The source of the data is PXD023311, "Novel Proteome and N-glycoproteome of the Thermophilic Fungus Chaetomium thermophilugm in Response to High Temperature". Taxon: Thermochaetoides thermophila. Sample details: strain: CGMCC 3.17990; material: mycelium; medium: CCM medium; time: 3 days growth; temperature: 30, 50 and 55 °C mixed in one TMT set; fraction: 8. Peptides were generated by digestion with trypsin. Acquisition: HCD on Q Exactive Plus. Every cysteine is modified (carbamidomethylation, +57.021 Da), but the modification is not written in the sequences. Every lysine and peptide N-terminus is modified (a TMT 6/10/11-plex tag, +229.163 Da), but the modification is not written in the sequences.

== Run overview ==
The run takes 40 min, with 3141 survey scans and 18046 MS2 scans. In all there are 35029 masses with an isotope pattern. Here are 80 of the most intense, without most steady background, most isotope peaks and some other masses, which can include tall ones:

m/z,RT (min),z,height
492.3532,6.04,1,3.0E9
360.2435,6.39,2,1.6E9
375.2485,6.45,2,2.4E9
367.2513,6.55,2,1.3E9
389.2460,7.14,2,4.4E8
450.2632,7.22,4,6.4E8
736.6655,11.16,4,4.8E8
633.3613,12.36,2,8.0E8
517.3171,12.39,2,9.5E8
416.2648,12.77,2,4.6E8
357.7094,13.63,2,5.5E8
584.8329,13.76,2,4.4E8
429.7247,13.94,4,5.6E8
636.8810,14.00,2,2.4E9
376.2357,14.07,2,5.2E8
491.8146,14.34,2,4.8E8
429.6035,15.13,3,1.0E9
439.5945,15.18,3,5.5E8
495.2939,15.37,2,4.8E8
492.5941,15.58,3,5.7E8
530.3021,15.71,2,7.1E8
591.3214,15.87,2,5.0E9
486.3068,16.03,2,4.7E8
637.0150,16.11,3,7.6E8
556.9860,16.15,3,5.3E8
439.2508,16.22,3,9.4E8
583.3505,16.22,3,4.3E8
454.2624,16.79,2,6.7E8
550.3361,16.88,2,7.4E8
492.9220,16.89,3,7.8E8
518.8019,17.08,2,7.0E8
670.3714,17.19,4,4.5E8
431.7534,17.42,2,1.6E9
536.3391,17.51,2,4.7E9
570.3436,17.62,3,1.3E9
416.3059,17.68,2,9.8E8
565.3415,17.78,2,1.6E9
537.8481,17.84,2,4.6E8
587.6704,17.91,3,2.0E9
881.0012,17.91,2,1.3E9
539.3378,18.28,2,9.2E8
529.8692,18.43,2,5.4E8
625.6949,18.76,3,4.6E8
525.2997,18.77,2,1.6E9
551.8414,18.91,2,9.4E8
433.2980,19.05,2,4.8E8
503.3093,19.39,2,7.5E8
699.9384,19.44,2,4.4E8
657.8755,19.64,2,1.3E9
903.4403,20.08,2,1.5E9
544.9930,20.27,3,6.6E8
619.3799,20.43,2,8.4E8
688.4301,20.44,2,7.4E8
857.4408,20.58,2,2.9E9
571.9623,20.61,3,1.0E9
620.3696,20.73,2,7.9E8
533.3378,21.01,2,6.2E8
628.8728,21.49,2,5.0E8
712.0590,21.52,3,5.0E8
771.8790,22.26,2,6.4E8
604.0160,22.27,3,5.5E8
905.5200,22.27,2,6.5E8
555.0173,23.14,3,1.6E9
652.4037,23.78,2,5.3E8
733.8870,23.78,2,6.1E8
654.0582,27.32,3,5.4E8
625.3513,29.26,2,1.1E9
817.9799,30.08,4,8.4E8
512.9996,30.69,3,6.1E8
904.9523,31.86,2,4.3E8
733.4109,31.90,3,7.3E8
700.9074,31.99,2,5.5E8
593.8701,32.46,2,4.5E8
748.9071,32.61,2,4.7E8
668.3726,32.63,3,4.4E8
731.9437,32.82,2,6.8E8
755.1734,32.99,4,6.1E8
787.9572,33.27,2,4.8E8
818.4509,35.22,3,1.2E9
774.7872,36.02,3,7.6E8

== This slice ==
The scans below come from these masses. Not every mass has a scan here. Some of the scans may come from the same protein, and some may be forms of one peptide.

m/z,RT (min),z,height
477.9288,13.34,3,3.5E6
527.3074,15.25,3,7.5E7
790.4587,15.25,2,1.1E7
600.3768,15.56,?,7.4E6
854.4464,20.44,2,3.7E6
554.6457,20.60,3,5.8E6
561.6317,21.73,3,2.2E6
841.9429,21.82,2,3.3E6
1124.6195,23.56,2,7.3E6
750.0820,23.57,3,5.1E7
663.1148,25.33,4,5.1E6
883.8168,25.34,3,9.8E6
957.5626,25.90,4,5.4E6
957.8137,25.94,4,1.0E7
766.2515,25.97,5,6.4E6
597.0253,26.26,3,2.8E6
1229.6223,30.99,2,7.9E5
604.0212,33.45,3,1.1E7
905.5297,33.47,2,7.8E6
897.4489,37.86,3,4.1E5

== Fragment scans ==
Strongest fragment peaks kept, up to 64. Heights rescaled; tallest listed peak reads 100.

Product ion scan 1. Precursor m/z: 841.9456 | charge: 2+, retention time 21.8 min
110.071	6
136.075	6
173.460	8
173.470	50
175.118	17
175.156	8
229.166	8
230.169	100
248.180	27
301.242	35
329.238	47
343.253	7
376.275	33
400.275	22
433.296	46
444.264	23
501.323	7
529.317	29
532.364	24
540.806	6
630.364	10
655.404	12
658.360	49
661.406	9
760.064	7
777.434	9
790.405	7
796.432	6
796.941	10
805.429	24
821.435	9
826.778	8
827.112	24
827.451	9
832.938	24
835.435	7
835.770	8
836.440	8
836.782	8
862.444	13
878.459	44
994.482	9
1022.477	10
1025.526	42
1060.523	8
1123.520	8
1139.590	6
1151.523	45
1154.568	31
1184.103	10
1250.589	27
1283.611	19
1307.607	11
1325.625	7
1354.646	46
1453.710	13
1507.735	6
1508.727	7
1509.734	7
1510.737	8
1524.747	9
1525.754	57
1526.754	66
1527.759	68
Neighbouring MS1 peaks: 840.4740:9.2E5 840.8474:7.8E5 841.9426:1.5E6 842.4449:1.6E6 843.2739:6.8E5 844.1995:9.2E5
Candidates:
1. VAEEFGCEVGK (99%)
Peak annotations:
  230.169 intact tag
  301.242 a1
  329.238 b1
  376.275 y1
  400.275 b2
  433.296 y2
  501.323 a3
  529.317 b3
  532.364 y3
  630.364 a4
  658.360 b4
  661.406 y4
  777.434 a5
  805.429 b5
  821.435 y5
  832.938 precursor-18^2
  862.444 b6
  878.459 y6
  994.482 a7
  1022.477 b7
  1025.526 y7
  1123.520 a8
  1151.523 b8
  1154.568 y8
  1250.589 b9
  1283.611 y9
  1307.607 b10
  1354.646 y10

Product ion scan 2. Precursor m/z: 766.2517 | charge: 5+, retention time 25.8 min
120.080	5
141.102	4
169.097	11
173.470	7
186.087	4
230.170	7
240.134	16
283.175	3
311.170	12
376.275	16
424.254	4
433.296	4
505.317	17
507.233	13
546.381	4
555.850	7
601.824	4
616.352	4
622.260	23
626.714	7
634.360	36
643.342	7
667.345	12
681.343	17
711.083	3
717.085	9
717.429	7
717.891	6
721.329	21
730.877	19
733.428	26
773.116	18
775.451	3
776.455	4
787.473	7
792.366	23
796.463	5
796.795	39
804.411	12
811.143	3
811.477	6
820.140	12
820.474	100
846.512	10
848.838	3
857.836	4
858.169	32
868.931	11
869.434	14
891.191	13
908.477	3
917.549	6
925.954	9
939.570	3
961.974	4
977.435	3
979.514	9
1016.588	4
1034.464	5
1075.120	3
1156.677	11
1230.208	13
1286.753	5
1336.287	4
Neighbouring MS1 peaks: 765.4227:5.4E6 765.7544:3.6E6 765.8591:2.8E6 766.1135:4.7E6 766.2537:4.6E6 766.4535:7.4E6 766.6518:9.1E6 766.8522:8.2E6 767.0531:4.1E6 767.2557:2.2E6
Candidates:
1. TVPKPEPPKSEPSSPAAAIVPAAALVEEK (99%)
Peak annotations:
  141.102 int. PA-28
  169.097 int. PA
  230.170 intact tag
  240.134 int. PAA
  311.170 int. PAAA
  376.275 y1
  424.254 int. PAAAI
  505.317 y2
  555.850 b6^2
  616.352 y3-18
  626.714 b11^3
  634.360 y3
  717.085 b14^3
  733.428 y4
  773.116 b16^3
  796.795 b17^3
  820.474 b18^3
  846.512 y5
  858.169 b19^3
  891.191 b20^3
  917.549 y6
  939.570 b11^2
  1075.120 b14^2
  1156.677 y9
  1230.208 b18^2
  1286.753 b19^2
  1336.287 b20^2

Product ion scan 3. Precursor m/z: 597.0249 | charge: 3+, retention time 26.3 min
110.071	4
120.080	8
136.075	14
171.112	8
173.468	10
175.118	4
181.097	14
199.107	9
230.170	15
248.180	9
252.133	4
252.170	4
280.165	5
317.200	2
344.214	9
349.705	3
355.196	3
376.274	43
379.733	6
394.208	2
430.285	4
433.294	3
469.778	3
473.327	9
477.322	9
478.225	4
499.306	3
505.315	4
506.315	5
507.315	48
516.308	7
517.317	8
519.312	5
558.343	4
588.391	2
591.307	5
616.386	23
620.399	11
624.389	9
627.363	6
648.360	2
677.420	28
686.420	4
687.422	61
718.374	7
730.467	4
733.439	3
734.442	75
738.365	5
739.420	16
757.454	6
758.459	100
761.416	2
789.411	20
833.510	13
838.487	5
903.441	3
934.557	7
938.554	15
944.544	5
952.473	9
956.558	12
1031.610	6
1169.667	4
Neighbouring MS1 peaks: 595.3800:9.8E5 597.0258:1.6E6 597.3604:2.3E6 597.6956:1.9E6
Candidates:
1. SISVAAPTVGGLMK (99%)
Peak annotations:
  171.112 int. VA
  181.097 int. PT-18
  199.107 int. PT
  230.170 intact tag
  317.200 b1
  355.196 int. PTVG
  376.274 y1
  430.285 b2
  499.306 b3-18
  507.315 y2
  516.308 y8^2
  517.317 b3
  588.391 a4
  616.386 b4
  620.399 y3
  677.420 y4
  687.422 b5
  730.467 a6
  734.442 y5
  758.459 b6
  833.510 y6
  934.557 y7
  938.554 b8-18
  956.558 b8
  1031.610 y8
  1169.667 b11

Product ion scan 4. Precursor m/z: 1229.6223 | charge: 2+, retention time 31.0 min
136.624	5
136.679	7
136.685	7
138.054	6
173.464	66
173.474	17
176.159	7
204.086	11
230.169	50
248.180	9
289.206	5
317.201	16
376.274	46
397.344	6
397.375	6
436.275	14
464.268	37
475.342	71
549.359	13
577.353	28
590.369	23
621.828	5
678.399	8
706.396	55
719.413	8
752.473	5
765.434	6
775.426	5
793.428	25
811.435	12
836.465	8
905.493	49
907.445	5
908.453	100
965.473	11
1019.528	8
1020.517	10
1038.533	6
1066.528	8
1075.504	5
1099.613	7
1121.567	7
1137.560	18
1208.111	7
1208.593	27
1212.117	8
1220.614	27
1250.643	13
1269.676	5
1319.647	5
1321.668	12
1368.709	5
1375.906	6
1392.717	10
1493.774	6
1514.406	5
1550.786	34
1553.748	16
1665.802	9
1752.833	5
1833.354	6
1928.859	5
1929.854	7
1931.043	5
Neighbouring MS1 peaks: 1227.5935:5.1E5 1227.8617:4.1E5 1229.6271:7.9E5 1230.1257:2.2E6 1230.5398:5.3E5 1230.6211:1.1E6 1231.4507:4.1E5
Candidates:
1. SFIESN(deam)GTALSTDWEDVK (99%)
Peak annotations:
  230.169 intact tag
  289.206 a1
  317.201 b1
  376.274 y1
  436.275 a2
  464.268 b2
  475.342 y2
  549.359 a3
  577.353 b3
  590.369 y3
  678.399 a4
  706.396 b4
  719.413 y4
  765.434 a5
  793.428 b5
  905.493 y5
  908.453 b6
  965.473 b7
  1020.517 y6
  1038.533 a8
  1066.528 b8
  1121.567 y7
  1137.560 b9
  1208.593 y8
  1220.614 precursor-18^2
  1250.643 b10
  1321.668 y9
  1392.717 y10
  1493.774 y11
  1550.786 y12
  1553.748 b13
  1665.802 y13
  1752.833 y14

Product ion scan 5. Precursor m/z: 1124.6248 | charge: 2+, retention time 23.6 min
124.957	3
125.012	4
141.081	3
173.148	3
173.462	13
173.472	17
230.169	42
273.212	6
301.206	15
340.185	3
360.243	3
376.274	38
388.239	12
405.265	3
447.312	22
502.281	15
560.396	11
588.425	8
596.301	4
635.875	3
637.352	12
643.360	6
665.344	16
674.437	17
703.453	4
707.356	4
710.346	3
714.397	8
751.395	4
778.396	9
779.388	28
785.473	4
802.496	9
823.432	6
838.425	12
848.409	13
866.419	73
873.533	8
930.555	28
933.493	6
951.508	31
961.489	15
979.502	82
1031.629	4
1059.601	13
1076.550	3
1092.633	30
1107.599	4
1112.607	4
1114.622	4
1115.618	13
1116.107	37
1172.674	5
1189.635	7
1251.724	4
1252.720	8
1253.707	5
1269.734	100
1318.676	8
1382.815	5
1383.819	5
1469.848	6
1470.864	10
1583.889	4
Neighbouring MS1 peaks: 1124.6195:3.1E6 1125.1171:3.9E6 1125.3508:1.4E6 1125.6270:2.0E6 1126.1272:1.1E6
Candidates:
1. ASNYNSIPLEGAQNLAK (90%)
Peak annotations:
  230.169 intact tag
  273.212 a1
  301.206 b1
  340.185 int. PLE
  360.243 a2
  376.274 y1
  388.239 b2
  447.312 y2
  502.281 b3
  560.396 y3
  596.301 int. PLEGAQ
  637.352 a4
  665.344 b4
  674.437 y4
  751.395 a5
  779.388 b5
  785.473 y5-17
  802.496 y5
  838.425 a6
  848.409 b6-18
  866.419 b6
  873.533 y6
  930.555 y7
  951.508 a7
  961.489 b7-18
  979.502 b7
  1059.601 y8
  1076.550 b8
  1115.618 precursor-18^2
  1116.107 precursor-17^2
  1172.674 y9
  1189.635 b9
  1251.724 y10-18
  1269.734 y10
  1318.676 b10
  1382.815 y11
  1383.819 y11+i
  1469.848 y12
  1583.889 y13

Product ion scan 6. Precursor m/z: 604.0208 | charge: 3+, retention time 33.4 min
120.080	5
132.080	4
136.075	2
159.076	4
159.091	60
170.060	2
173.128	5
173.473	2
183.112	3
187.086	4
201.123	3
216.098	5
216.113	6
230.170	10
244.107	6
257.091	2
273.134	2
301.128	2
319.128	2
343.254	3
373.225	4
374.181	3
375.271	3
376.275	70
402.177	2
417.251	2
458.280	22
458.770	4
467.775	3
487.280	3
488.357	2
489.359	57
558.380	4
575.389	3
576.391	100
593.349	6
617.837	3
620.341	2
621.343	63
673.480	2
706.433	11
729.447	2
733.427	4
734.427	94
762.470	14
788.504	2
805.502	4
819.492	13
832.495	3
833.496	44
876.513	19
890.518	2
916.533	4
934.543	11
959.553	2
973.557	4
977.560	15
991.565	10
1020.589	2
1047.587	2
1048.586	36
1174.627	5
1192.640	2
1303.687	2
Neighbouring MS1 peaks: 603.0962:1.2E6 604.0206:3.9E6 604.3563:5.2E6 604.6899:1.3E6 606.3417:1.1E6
Candidates:
1. LDYIVTGGWSLK (99%)
Peak annotations:
  136.075 imm Y
  159.076 int. TG
  159.091 imm W
  173.128 int. VT-28
  183.112 int. VT-18
  201.123 int. VT
  216.098 int. TGG
  216.113 int. GW-28
  230.170 intact tag
  244.107 int. GW
  301.128 int. GGW
  343.254 b1
  373.225 y4-17^2
  376.275 y1
  402.177 int. TGGW
  458.280 b2
  489.359 y2
  558.380 y3-18
  576.391 y3
  593.349 a3
  621.343 b3
  706.433 a4
  734.427 b4
  762.470 y4
  805.502 a5
  819.492 y5
  833.496 b5
  876.513 y6
  916.533 b6-18
  934.543 b6
  959.553 y7-18
  973.557 b7-18
  977.560 y7
  991.565 b7
  1020.589 a8
  1048.586 b8
  1303.687 b10-18

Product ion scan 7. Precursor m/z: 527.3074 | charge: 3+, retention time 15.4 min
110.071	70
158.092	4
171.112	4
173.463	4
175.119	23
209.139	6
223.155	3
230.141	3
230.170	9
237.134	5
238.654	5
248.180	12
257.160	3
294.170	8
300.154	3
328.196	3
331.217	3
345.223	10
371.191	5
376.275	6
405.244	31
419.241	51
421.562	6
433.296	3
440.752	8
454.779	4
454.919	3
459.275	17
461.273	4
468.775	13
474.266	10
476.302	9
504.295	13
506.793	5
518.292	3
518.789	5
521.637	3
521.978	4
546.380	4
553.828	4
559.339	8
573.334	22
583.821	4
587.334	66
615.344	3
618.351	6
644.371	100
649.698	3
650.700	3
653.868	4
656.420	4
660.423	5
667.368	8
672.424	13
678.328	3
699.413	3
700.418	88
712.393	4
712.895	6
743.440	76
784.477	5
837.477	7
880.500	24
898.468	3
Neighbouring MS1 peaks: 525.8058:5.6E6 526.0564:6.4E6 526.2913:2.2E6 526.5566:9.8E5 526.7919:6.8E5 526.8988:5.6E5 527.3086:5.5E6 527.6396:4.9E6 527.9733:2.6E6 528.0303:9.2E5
Candidates:
1. TQQLHVAVEAVR (99%)
Peak annotations:
  110.071 imm H
  158.092 y1-17
  171.112 int. VA
  175.119 y1
  209.139 int. HV-28
  230.170 intact tag
  237.134 int. HV
  257.160 y2-17
  300.154 int. AVE
  328.196 y3-17
  331.217 b1
  345.223 y3
  371.191 int. AVEA
  419.241 b5^2
  440.752 y8^2
  459.275 b2
  468.775 b6^2
  474.266 y4
  504.295 b7^2
  521.637 precursor-17^3
  553.828 b8^2
  559.339 a3
  573.334 y5
  587.334 b3
  618.351 b9^2
  644.371 y6
  653.868 b10^2
  672.424 a4
  700.418 b4
  743.440 y7
  837.477 b5
  880.500 y8

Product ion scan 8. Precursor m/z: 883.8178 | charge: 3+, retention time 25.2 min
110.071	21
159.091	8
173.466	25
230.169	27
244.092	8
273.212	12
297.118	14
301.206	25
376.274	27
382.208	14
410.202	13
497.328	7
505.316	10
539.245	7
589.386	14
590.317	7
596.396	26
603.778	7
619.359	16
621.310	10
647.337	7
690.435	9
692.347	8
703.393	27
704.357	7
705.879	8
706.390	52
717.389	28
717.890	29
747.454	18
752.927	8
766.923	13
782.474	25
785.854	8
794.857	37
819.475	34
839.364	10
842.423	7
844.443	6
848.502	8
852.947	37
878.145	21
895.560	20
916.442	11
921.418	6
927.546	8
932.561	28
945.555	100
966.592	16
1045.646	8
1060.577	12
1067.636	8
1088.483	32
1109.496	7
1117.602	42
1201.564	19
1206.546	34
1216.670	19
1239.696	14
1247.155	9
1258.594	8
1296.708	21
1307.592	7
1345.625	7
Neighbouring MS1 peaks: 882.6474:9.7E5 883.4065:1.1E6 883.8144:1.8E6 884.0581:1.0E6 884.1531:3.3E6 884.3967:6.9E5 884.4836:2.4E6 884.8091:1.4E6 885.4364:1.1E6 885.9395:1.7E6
Candidates:
1. APVVWIATGN(deam)GHVGDPTGTGGVK (98%)
Peak annotations:
  110.071 imm H
  159.091 imm W
  230.169 intact tag
  273.212 a1
  301.206 b1
  376.274 y1
  497.328 b3
  589.386 y4
  596.396 b4
  690.435 y5
  705.879 y13^2
  717.389 b12^2
  717.890 b12^2+i
  747.454 y6
  766.923 b13^2
  782.474 b5
  842.423 y16^2
  848.502 y7
  852.947 b15^2
  878.145 precursor-17^3
  895.560 b6
  927.546 y8-18
  945.555 y8
  966.592 b7
  1060.577 y9
  1067.636 b8
  1117.602 y10
  1216.670 y11
  1239.696 b10
  1296.708 b11

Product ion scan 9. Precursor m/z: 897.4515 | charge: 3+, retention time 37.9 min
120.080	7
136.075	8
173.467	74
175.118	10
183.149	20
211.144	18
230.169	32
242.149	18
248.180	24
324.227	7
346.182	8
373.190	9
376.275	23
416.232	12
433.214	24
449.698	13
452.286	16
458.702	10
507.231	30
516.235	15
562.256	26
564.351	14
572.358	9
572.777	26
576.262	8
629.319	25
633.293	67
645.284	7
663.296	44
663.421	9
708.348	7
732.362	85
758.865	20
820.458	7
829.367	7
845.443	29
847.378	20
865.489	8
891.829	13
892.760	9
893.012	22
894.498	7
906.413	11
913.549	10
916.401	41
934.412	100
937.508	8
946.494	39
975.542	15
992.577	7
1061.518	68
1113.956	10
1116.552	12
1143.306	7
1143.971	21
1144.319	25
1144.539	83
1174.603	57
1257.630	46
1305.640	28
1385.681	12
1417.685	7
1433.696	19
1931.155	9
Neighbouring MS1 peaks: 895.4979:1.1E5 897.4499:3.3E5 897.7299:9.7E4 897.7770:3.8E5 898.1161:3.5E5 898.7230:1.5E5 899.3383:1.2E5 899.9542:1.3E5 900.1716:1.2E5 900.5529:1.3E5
Candidates:
1. ADCSPSSPIIQMLDTLVAESNGR (99%)
Peak annotations:
  175.118 y1
  183.149 int. PI-28
  211.144 int. PI
  230.169 intact tag
  242.149 int. IQ
  324.227 int. PII
  346.182 y3
  373.190 int. IQM
  416.232 b2
  433.214 y4
  452.286 int. PIIQ
  562.256 y5
  576.262 b3
  633.293 y6
  645.284 b4-18
  663.296 b4
  708.348 y13-18^2
  732.362 y7
  829.367 b6-18
  845.443 y8
  847.378 b6
  906.413 a7
  916.401 b7-18
  934.412 b7
  946.494 y9
  1061.518 y10
  1116.552 a9
  1144.539 b9
  1174.603 y11
  1257.630 b10
  1305.640 y12
  1385.681 b11
  1433.696 y13

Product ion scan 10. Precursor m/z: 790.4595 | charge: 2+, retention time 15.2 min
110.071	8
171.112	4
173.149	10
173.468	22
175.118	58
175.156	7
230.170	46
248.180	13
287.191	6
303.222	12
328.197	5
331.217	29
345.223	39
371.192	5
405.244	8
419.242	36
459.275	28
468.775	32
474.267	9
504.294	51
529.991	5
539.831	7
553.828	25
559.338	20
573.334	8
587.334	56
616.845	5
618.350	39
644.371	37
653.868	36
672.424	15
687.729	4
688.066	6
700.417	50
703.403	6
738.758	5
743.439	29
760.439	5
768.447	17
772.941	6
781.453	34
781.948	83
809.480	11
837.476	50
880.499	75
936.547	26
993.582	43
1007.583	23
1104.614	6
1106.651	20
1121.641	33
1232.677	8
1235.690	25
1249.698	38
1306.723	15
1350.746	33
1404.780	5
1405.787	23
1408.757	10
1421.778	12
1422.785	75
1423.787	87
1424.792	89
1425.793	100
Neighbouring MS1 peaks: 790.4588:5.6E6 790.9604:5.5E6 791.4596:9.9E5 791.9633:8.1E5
The same neutral mass as scan 7, in a different charge state and at about the same time. The peaks in common include scan 7's b10^2, y1, y3, y4, y5, y6, y7 and y8.
Candidates:
1. TQQLHVAVEAVR (99%)
Peak annotations:
  110.071 imm H
  171.112 int. VA
  175.118 y1
  230.170 intact tag
  303.222 a1
  328.197 y3-17
  331.217 b1
  345.223 y3
  371.192 int. AVEA
  459.275 b2
  468.775 b6^2
  474.267 y4
  504.294 b7^2
  553.828 b8^2
  559.338 a3
  573.334 y5
  587.334 b3
  616.845 y11-17^2
  618.350 b9^2
  644.371 y6
  653.868 b10^2
  672.424 a4
  700.417 b4
  703.403 b11^2
  743.439 y7
  781.453 precursor-18^2
  781.948 precursor-17^2
  809.480 a5
  837.476 b5
  880.499 y8
  936.547 b6
  993.582 y9
  1007.583 b7
  1104.614 y10-17
  1106.651 b8
  1121.641 y10
  1232.677 y11-17
  1235.690 b9
  1249.698 y11
  1306.723 b10
  1405.787 b11

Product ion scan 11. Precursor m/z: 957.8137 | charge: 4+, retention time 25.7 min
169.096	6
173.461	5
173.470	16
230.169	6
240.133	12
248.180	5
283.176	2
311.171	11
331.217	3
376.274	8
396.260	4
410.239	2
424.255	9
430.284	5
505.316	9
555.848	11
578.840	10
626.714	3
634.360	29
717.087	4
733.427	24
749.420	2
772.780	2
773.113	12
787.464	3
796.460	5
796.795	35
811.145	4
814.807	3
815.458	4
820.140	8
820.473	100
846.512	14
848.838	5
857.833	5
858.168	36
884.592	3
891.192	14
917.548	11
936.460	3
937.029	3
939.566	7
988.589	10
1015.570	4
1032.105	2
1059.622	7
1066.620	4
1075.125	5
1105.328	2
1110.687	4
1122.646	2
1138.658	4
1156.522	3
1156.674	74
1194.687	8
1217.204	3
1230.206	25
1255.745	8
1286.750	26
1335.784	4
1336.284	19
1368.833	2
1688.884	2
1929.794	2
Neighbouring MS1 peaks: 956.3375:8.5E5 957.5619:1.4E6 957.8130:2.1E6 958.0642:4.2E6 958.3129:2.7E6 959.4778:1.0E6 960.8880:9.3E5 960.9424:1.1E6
Candidates:
1. TVPKPEPPKSEPSSPAAAIVPAAALVEEK selected as M+1 (99%)
Peak annotations:
  169.096 int. PA
  230.169 intact tag
  240.133 int. PAA
  311.171 int. PAAA
  331.217 b1
  376.274 y1
  424.255 int. PAAAI
  430.284 b2
  505.316 y2
  555.848 b6^2
  578.840 y9^2
  626.714 b11^3
  634.360 y3
  717.087 b14^3
  733.427 y4
  773.113 b16^3
  796.795 b17^3
  820.473 b18^3
  846.512 y5
  858.168 b19^3
  884.592 b4
  891.192 b20^3
  917.548 y6
  939.566 b11^2
  988.589 y7
  1059.622 y8
  1066.620 b14-17^2
  1075.125 b14^2
  1110.687 b6
  1138.658 y9-18
  1156.674 y9
  1194.687 b17^2
  1230.206 b18^2
  1255.745 y10
  1286.750 b19^2
  1336.284 b20^2
  1368.833 y11

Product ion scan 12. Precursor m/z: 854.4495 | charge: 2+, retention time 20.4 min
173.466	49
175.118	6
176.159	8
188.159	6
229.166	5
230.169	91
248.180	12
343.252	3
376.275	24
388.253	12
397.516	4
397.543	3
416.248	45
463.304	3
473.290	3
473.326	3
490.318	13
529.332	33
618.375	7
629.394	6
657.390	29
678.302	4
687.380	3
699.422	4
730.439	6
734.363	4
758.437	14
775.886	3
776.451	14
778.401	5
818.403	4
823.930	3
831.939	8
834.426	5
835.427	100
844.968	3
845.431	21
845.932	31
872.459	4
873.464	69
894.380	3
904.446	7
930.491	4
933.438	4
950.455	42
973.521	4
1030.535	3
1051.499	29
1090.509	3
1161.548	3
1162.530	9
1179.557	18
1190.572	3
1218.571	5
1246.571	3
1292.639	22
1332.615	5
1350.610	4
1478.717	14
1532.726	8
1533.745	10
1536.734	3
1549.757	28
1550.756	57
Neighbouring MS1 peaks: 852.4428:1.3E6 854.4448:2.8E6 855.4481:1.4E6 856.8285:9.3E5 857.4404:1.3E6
Candidates:
1. WLQTN(deam)GCQNK (99%)
Peak annotations:
  230.169 intact tag
  376.275 y1
  388.253 a1
  416.248 b1
  473.290 y2-17
  490.318 y2
  529.332 b2
  618.375 y3
  629.394 a3
  657.390 b3
  730.439 a4
  758.437 b4
  778.401 y4
  818.403 y5-17
  835.427 y5
  845.932 precursor-17^2
  873.464 b5
  930.491 b6
  950.455 y6
  1051.499 y7
  1090.509 b7
  1161.548 y8-18
  1162.530 y8-17
  1179.557 y8
  1190.572 a8
  1218.571 b8
  1292.639 y9
  1332.615 b9

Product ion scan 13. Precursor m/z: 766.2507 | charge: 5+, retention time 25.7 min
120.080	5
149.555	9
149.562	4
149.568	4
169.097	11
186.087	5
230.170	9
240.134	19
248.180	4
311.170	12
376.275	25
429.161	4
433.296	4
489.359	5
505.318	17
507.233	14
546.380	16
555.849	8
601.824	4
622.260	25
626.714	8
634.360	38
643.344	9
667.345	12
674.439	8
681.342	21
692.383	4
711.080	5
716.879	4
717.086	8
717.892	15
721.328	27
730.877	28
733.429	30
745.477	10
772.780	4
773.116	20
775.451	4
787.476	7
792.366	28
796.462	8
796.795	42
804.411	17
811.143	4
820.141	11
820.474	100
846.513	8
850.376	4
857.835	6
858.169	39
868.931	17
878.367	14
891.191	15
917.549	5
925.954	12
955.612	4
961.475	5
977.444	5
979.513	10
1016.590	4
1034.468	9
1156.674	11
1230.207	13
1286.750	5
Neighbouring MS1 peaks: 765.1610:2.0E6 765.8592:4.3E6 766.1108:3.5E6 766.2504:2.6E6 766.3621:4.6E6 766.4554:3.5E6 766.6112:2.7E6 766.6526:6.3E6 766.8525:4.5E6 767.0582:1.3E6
Same precursor as scan 2 and at about the same time. Shared peaks include scan 2's b20^3, y1, y2, y3, y4, y5, y6 and y9.
Candidates:
1. TVPKPEPPKSEPSSPAAAIVPAAALVEEK (99%)
Peak annotations:
  169.097 int. PA
  230.170 intact tag
  240.134 int. PAA
  311.170 int. PAAA
  376.275 y1
  505.318 y2
  555.849 b6^2
  626.714 b11^3
  634.360 y3
  717.086 b14^3
  733.429 y4
  773.116 b16^3
  796.795 b17^3
  820.474 b18^3
  846.513 y5
  858.169 b19^3
  891.191 b20^3
  917.549 y6
  1156.674 y9
  1230.207 b18^2
  1286.750 b19^2

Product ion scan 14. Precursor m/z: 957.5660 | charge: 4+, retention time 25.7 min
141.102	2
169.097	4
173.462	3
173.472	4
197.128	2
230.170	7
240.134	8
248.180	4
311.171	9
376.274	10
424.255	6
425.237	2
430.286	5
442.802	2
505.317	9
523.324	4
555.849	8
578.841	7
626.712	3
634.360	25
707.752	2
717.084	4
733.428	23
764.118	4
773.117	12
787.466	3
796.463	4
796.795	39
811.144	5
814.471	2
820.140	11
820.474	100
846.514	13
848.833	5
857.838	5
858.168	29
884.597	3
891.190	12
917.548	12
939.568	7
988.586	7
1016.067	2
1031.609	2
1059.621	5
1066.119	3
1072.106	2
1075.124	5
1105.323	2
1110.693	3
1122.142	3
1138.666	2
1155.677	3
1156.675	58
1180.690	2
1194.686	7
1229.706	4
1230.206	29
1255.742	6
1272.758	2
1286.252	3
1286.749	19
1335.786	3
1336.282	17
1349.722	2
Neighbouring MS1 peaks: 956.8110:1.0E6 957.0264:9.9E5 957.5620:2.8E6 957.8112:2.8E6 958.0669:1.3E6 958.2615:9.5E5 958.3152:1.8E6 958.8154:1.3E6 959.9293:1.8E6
Same neutral mass as scan 2, at another charge and at about the same time. Shared peaks include scan 2's b20^3, y1, y2, y3, y4, y5, y6 and y9.
Candidates:
1. TVPKPEPPKSEPSSPAAAIVPAAALVEEK (99%)
Peak annotations:
  141.102 int. PA-28
  169.097 int. PA
  197.128 int. VP
  230.170 intact tag
  240.134 int. PAA
  311.171 int. PAAA
  376.274 y1
  424.255 int. PAAAI
  430.286 b2
  442.802 b4^2
  505.317 y2
  523.324 int. PAAAIV
  555.849 b6^2
  578.841 y9^2
  626.712 b11^3
  634.360 y3
  717.084 b14^3
  733.428 y4
  773.117 b16^3
  796.795 b17^3
  820.474 b18^3
  846.514 y5
  858.168 b19^3
  884.597 b4
  891.190 b20^3
  917.548 y6
  939.568 b11^2
  988.586 y7
  1031.609 b13^2
  1059.621 y8
  1066.119 b14-18^2
  1075.124 b14^2
  1110.693 b6
  1138.666 y9-18
  1156.675 y9
  1194.686 b17^2
  1230.206 b18^2
  1255.742 y10
  1286.749 b19^2
  1336.282 b20^2

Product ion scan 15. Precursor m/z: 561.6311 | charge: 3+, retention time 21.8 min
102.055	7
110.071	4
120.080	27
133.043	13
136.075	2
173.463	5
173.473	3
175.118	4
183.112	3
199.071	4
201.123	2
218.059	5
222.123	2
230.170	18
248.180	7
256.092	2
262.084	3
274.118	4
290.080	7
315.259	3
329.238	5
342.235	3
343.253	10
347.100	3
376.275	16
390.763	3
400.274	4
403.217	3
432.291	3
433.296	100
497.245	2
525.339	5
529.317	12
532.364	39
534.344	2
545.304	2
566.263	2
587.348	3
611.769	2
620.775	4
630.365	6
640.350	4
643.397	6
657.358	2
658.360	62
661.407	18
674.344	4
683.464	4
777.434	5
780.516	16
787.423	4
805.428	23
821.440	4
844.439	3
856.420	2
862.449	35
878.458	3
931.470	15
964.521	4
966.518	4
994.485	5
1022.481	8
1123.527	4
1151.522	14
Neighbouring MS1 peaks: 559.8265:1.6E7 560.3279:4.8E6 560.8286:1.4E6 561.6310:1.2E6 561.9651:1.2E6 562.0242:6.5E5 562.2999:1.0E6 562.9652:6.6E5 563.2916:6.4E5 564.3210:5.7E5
Same neutral mass as scan 1, in a different charge state and at about the same time. Recurring here: that scan's b7, b8, y1, y2, y3, y4, y5 and y6.
Candidates:
1. VAEEFGCEVGK (99%)
Peak annotations:
  102.055 imm E
  120.080 imm F
  133.043 imm C(cam)
  218.059 int. GC
  230.170 intact tag
  262.084 int. CE-28
  290.080 int. CE
  329.238 b1
  347.100 int. GCE
  376.275 y1
  400.274 b2
  433.296 y2
  529.317 b3
  532.364 y3
  630.365 a4
  640.350 b4-18
  643.397 y4-18
  658.360 b4
  661.407 y4
  777.434 a5
  787.423 b5-18
  805.428 b5
  821.440 y5
  844.439 b6-18
  862.449 b6
  878.458 y6
  994.485 a7
  1022.481 b7
  1123.527 a8
  1151.522 b8

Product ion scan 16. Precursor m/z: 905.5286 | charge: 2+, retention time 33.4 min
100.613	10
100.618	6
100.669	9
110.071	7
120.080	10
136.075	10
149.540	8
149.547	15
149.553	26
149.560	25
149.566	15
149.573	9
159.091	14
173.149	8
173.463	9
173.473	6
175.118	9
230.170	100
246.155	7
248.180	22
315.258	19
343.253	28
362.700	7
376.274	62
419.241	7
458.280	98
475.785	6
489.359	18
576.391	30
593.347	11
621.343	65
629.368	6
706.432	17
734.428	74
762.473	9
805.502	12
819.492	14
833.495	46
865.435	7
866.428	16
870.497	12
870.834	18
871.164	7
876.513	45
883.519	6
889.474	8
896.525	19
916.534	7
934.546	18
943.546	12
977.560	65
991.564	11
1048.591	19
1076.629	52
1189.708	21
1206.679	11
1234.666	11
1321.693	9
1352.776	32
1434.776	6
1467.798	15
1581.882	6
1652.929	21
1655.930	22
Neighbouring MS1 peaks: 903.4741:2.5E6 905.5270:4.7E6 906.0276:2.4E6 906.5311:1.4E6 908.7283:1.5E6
The same neutral mass as scan 6, at another charge and at about the same time. Recurring here: that scan's b8, y1, y2, y3, y4, y5, y6 and y7.
Candidates:
1. LDYIVTGGWSLK (99%)
Peak annotations:
  136.075 imm Y
  159.091 imm W
  230.170 intact tag
  315.258 a1
  343.253 b1
  376.274 y1
  458.280 b2
  489.359 y2
  576.391 y3
  593.347 a3
  621.343 b3
  706.432 a4
  734.428 b4
  762.473 y4
  805.502 a5
  819.492 y5
  833.495 b5
  876.513 y6
  896.525 precursor-18^2
  916.534 b6-18
  934.546 b6
  977.560 y7
  991.564 b7
  1048.591 b8
  1076.629 y8
  1189.708 y9
  1234.666 b9
  1321.693 b10
  1352.776 y10
  1434.776 b11
  1467.798 y11

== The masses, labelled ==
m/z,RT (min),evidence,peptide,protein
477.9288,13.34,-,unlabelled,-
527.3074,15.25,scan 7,TQQLHVAVEAVR,MICOS complex subunit MIC60 (G0SHY5)
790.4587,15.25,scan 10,TQQLHVAVEAVR,MICOS complex subunit MIC60 (G0SHY5)
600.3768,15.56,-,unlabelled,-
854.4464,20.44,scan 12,WLQTN(deam)GCQNK,Putative pyridoxal phosphate binding protein (G0SG06)
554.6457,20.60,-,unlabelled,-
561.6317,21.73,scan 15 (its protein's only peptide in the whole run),VAEEFGCEVGK,RNA helicase (G0RZD6) (rests on one peptide)
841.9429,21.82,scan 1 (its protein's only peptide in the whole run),VAEEFGCEVGK,RNA helicase (G0RZD6) (rests on one peptide)
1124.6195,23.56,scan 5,ASNYNSIPLEGAQNLAK,phosphoserine transaminase (G0S7H2)
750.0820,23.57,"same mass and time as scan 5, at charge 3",ASNYNSIPLEGAQNLAK,phosphoserine transaminase (G0S7H2)
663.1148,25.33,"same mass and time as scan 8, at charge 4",APVVWIATGN(deam)GHVGDPTGTGGVK,Putative pyridoxal phosphate binding protein (G0SG06)
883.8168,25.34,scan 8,APVVWIATGN(deam)GHVGDPTGTGGVK,Putative pyridoxal phosphate binding protein (G0SG06)
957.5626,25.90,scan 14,TVPKPEPPKSEPSSPAAAIVPAAALVEEK,MICOS complex subunit MIC60 (G0SHY5)
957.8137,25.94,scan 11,TVPKPEPPKSEPSSPAAAIVPAAALVEEK selected as M+1,MICOS complex subunit MIC60 (G0SHY5)
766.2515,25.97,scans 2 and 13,TVPKPEPPKSEPSSPAAAIVPAAALVEEK,MICOS complex subunit MIC60 (G0SHY5)
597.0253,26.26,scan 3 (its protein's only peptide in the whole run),SISVAAPTVGGLMK,DNA polymerase (G0S7T5) (rests on one peptide)
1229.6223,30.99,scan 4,SFIESN(deam)GTALSTDWEDVK,Uncharacterized protein (G0SHA3)
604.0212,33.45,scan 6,LDYIVTGGWSLK,phosphoserine transaminase (G0S7H2)
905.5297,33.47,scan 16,LDYIVTGGWSLK,phosphoserine transaminase (G0S7H2)
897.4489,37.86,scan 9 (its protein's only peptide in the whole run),ADCSPSSPIIQMLDTLVAESNGR,FAD-binding FR-type domain-containing protein (G0SGU8) (rests on one peptide)

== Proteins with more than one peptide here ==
- Scans 2, 7, 10, 11, 13 and 14: 2 peptides of MICOS complex subunit MIC60 (CTHT_0073820, G0SHY5, Chaetomium thermophilum). These scans cover residues 258-286 and 507-518 of its 693 residues.
- Scans 5, 6 and 16: 2 peptides of phosphoserine transaminase (CTHT_0028130, G0S7H2, Chaetomium thermophilum). These scans cover residues 130-141 and 403-419 of its 427 residues.
- Scans 8 and 12: 2 peptides of Putative pyridoxal phosphate binding protein (CTHT_0064590, G0SG06, Chaetomium thermophilum). These scans cover residues 201-210 and 232-254 of its 869 residues.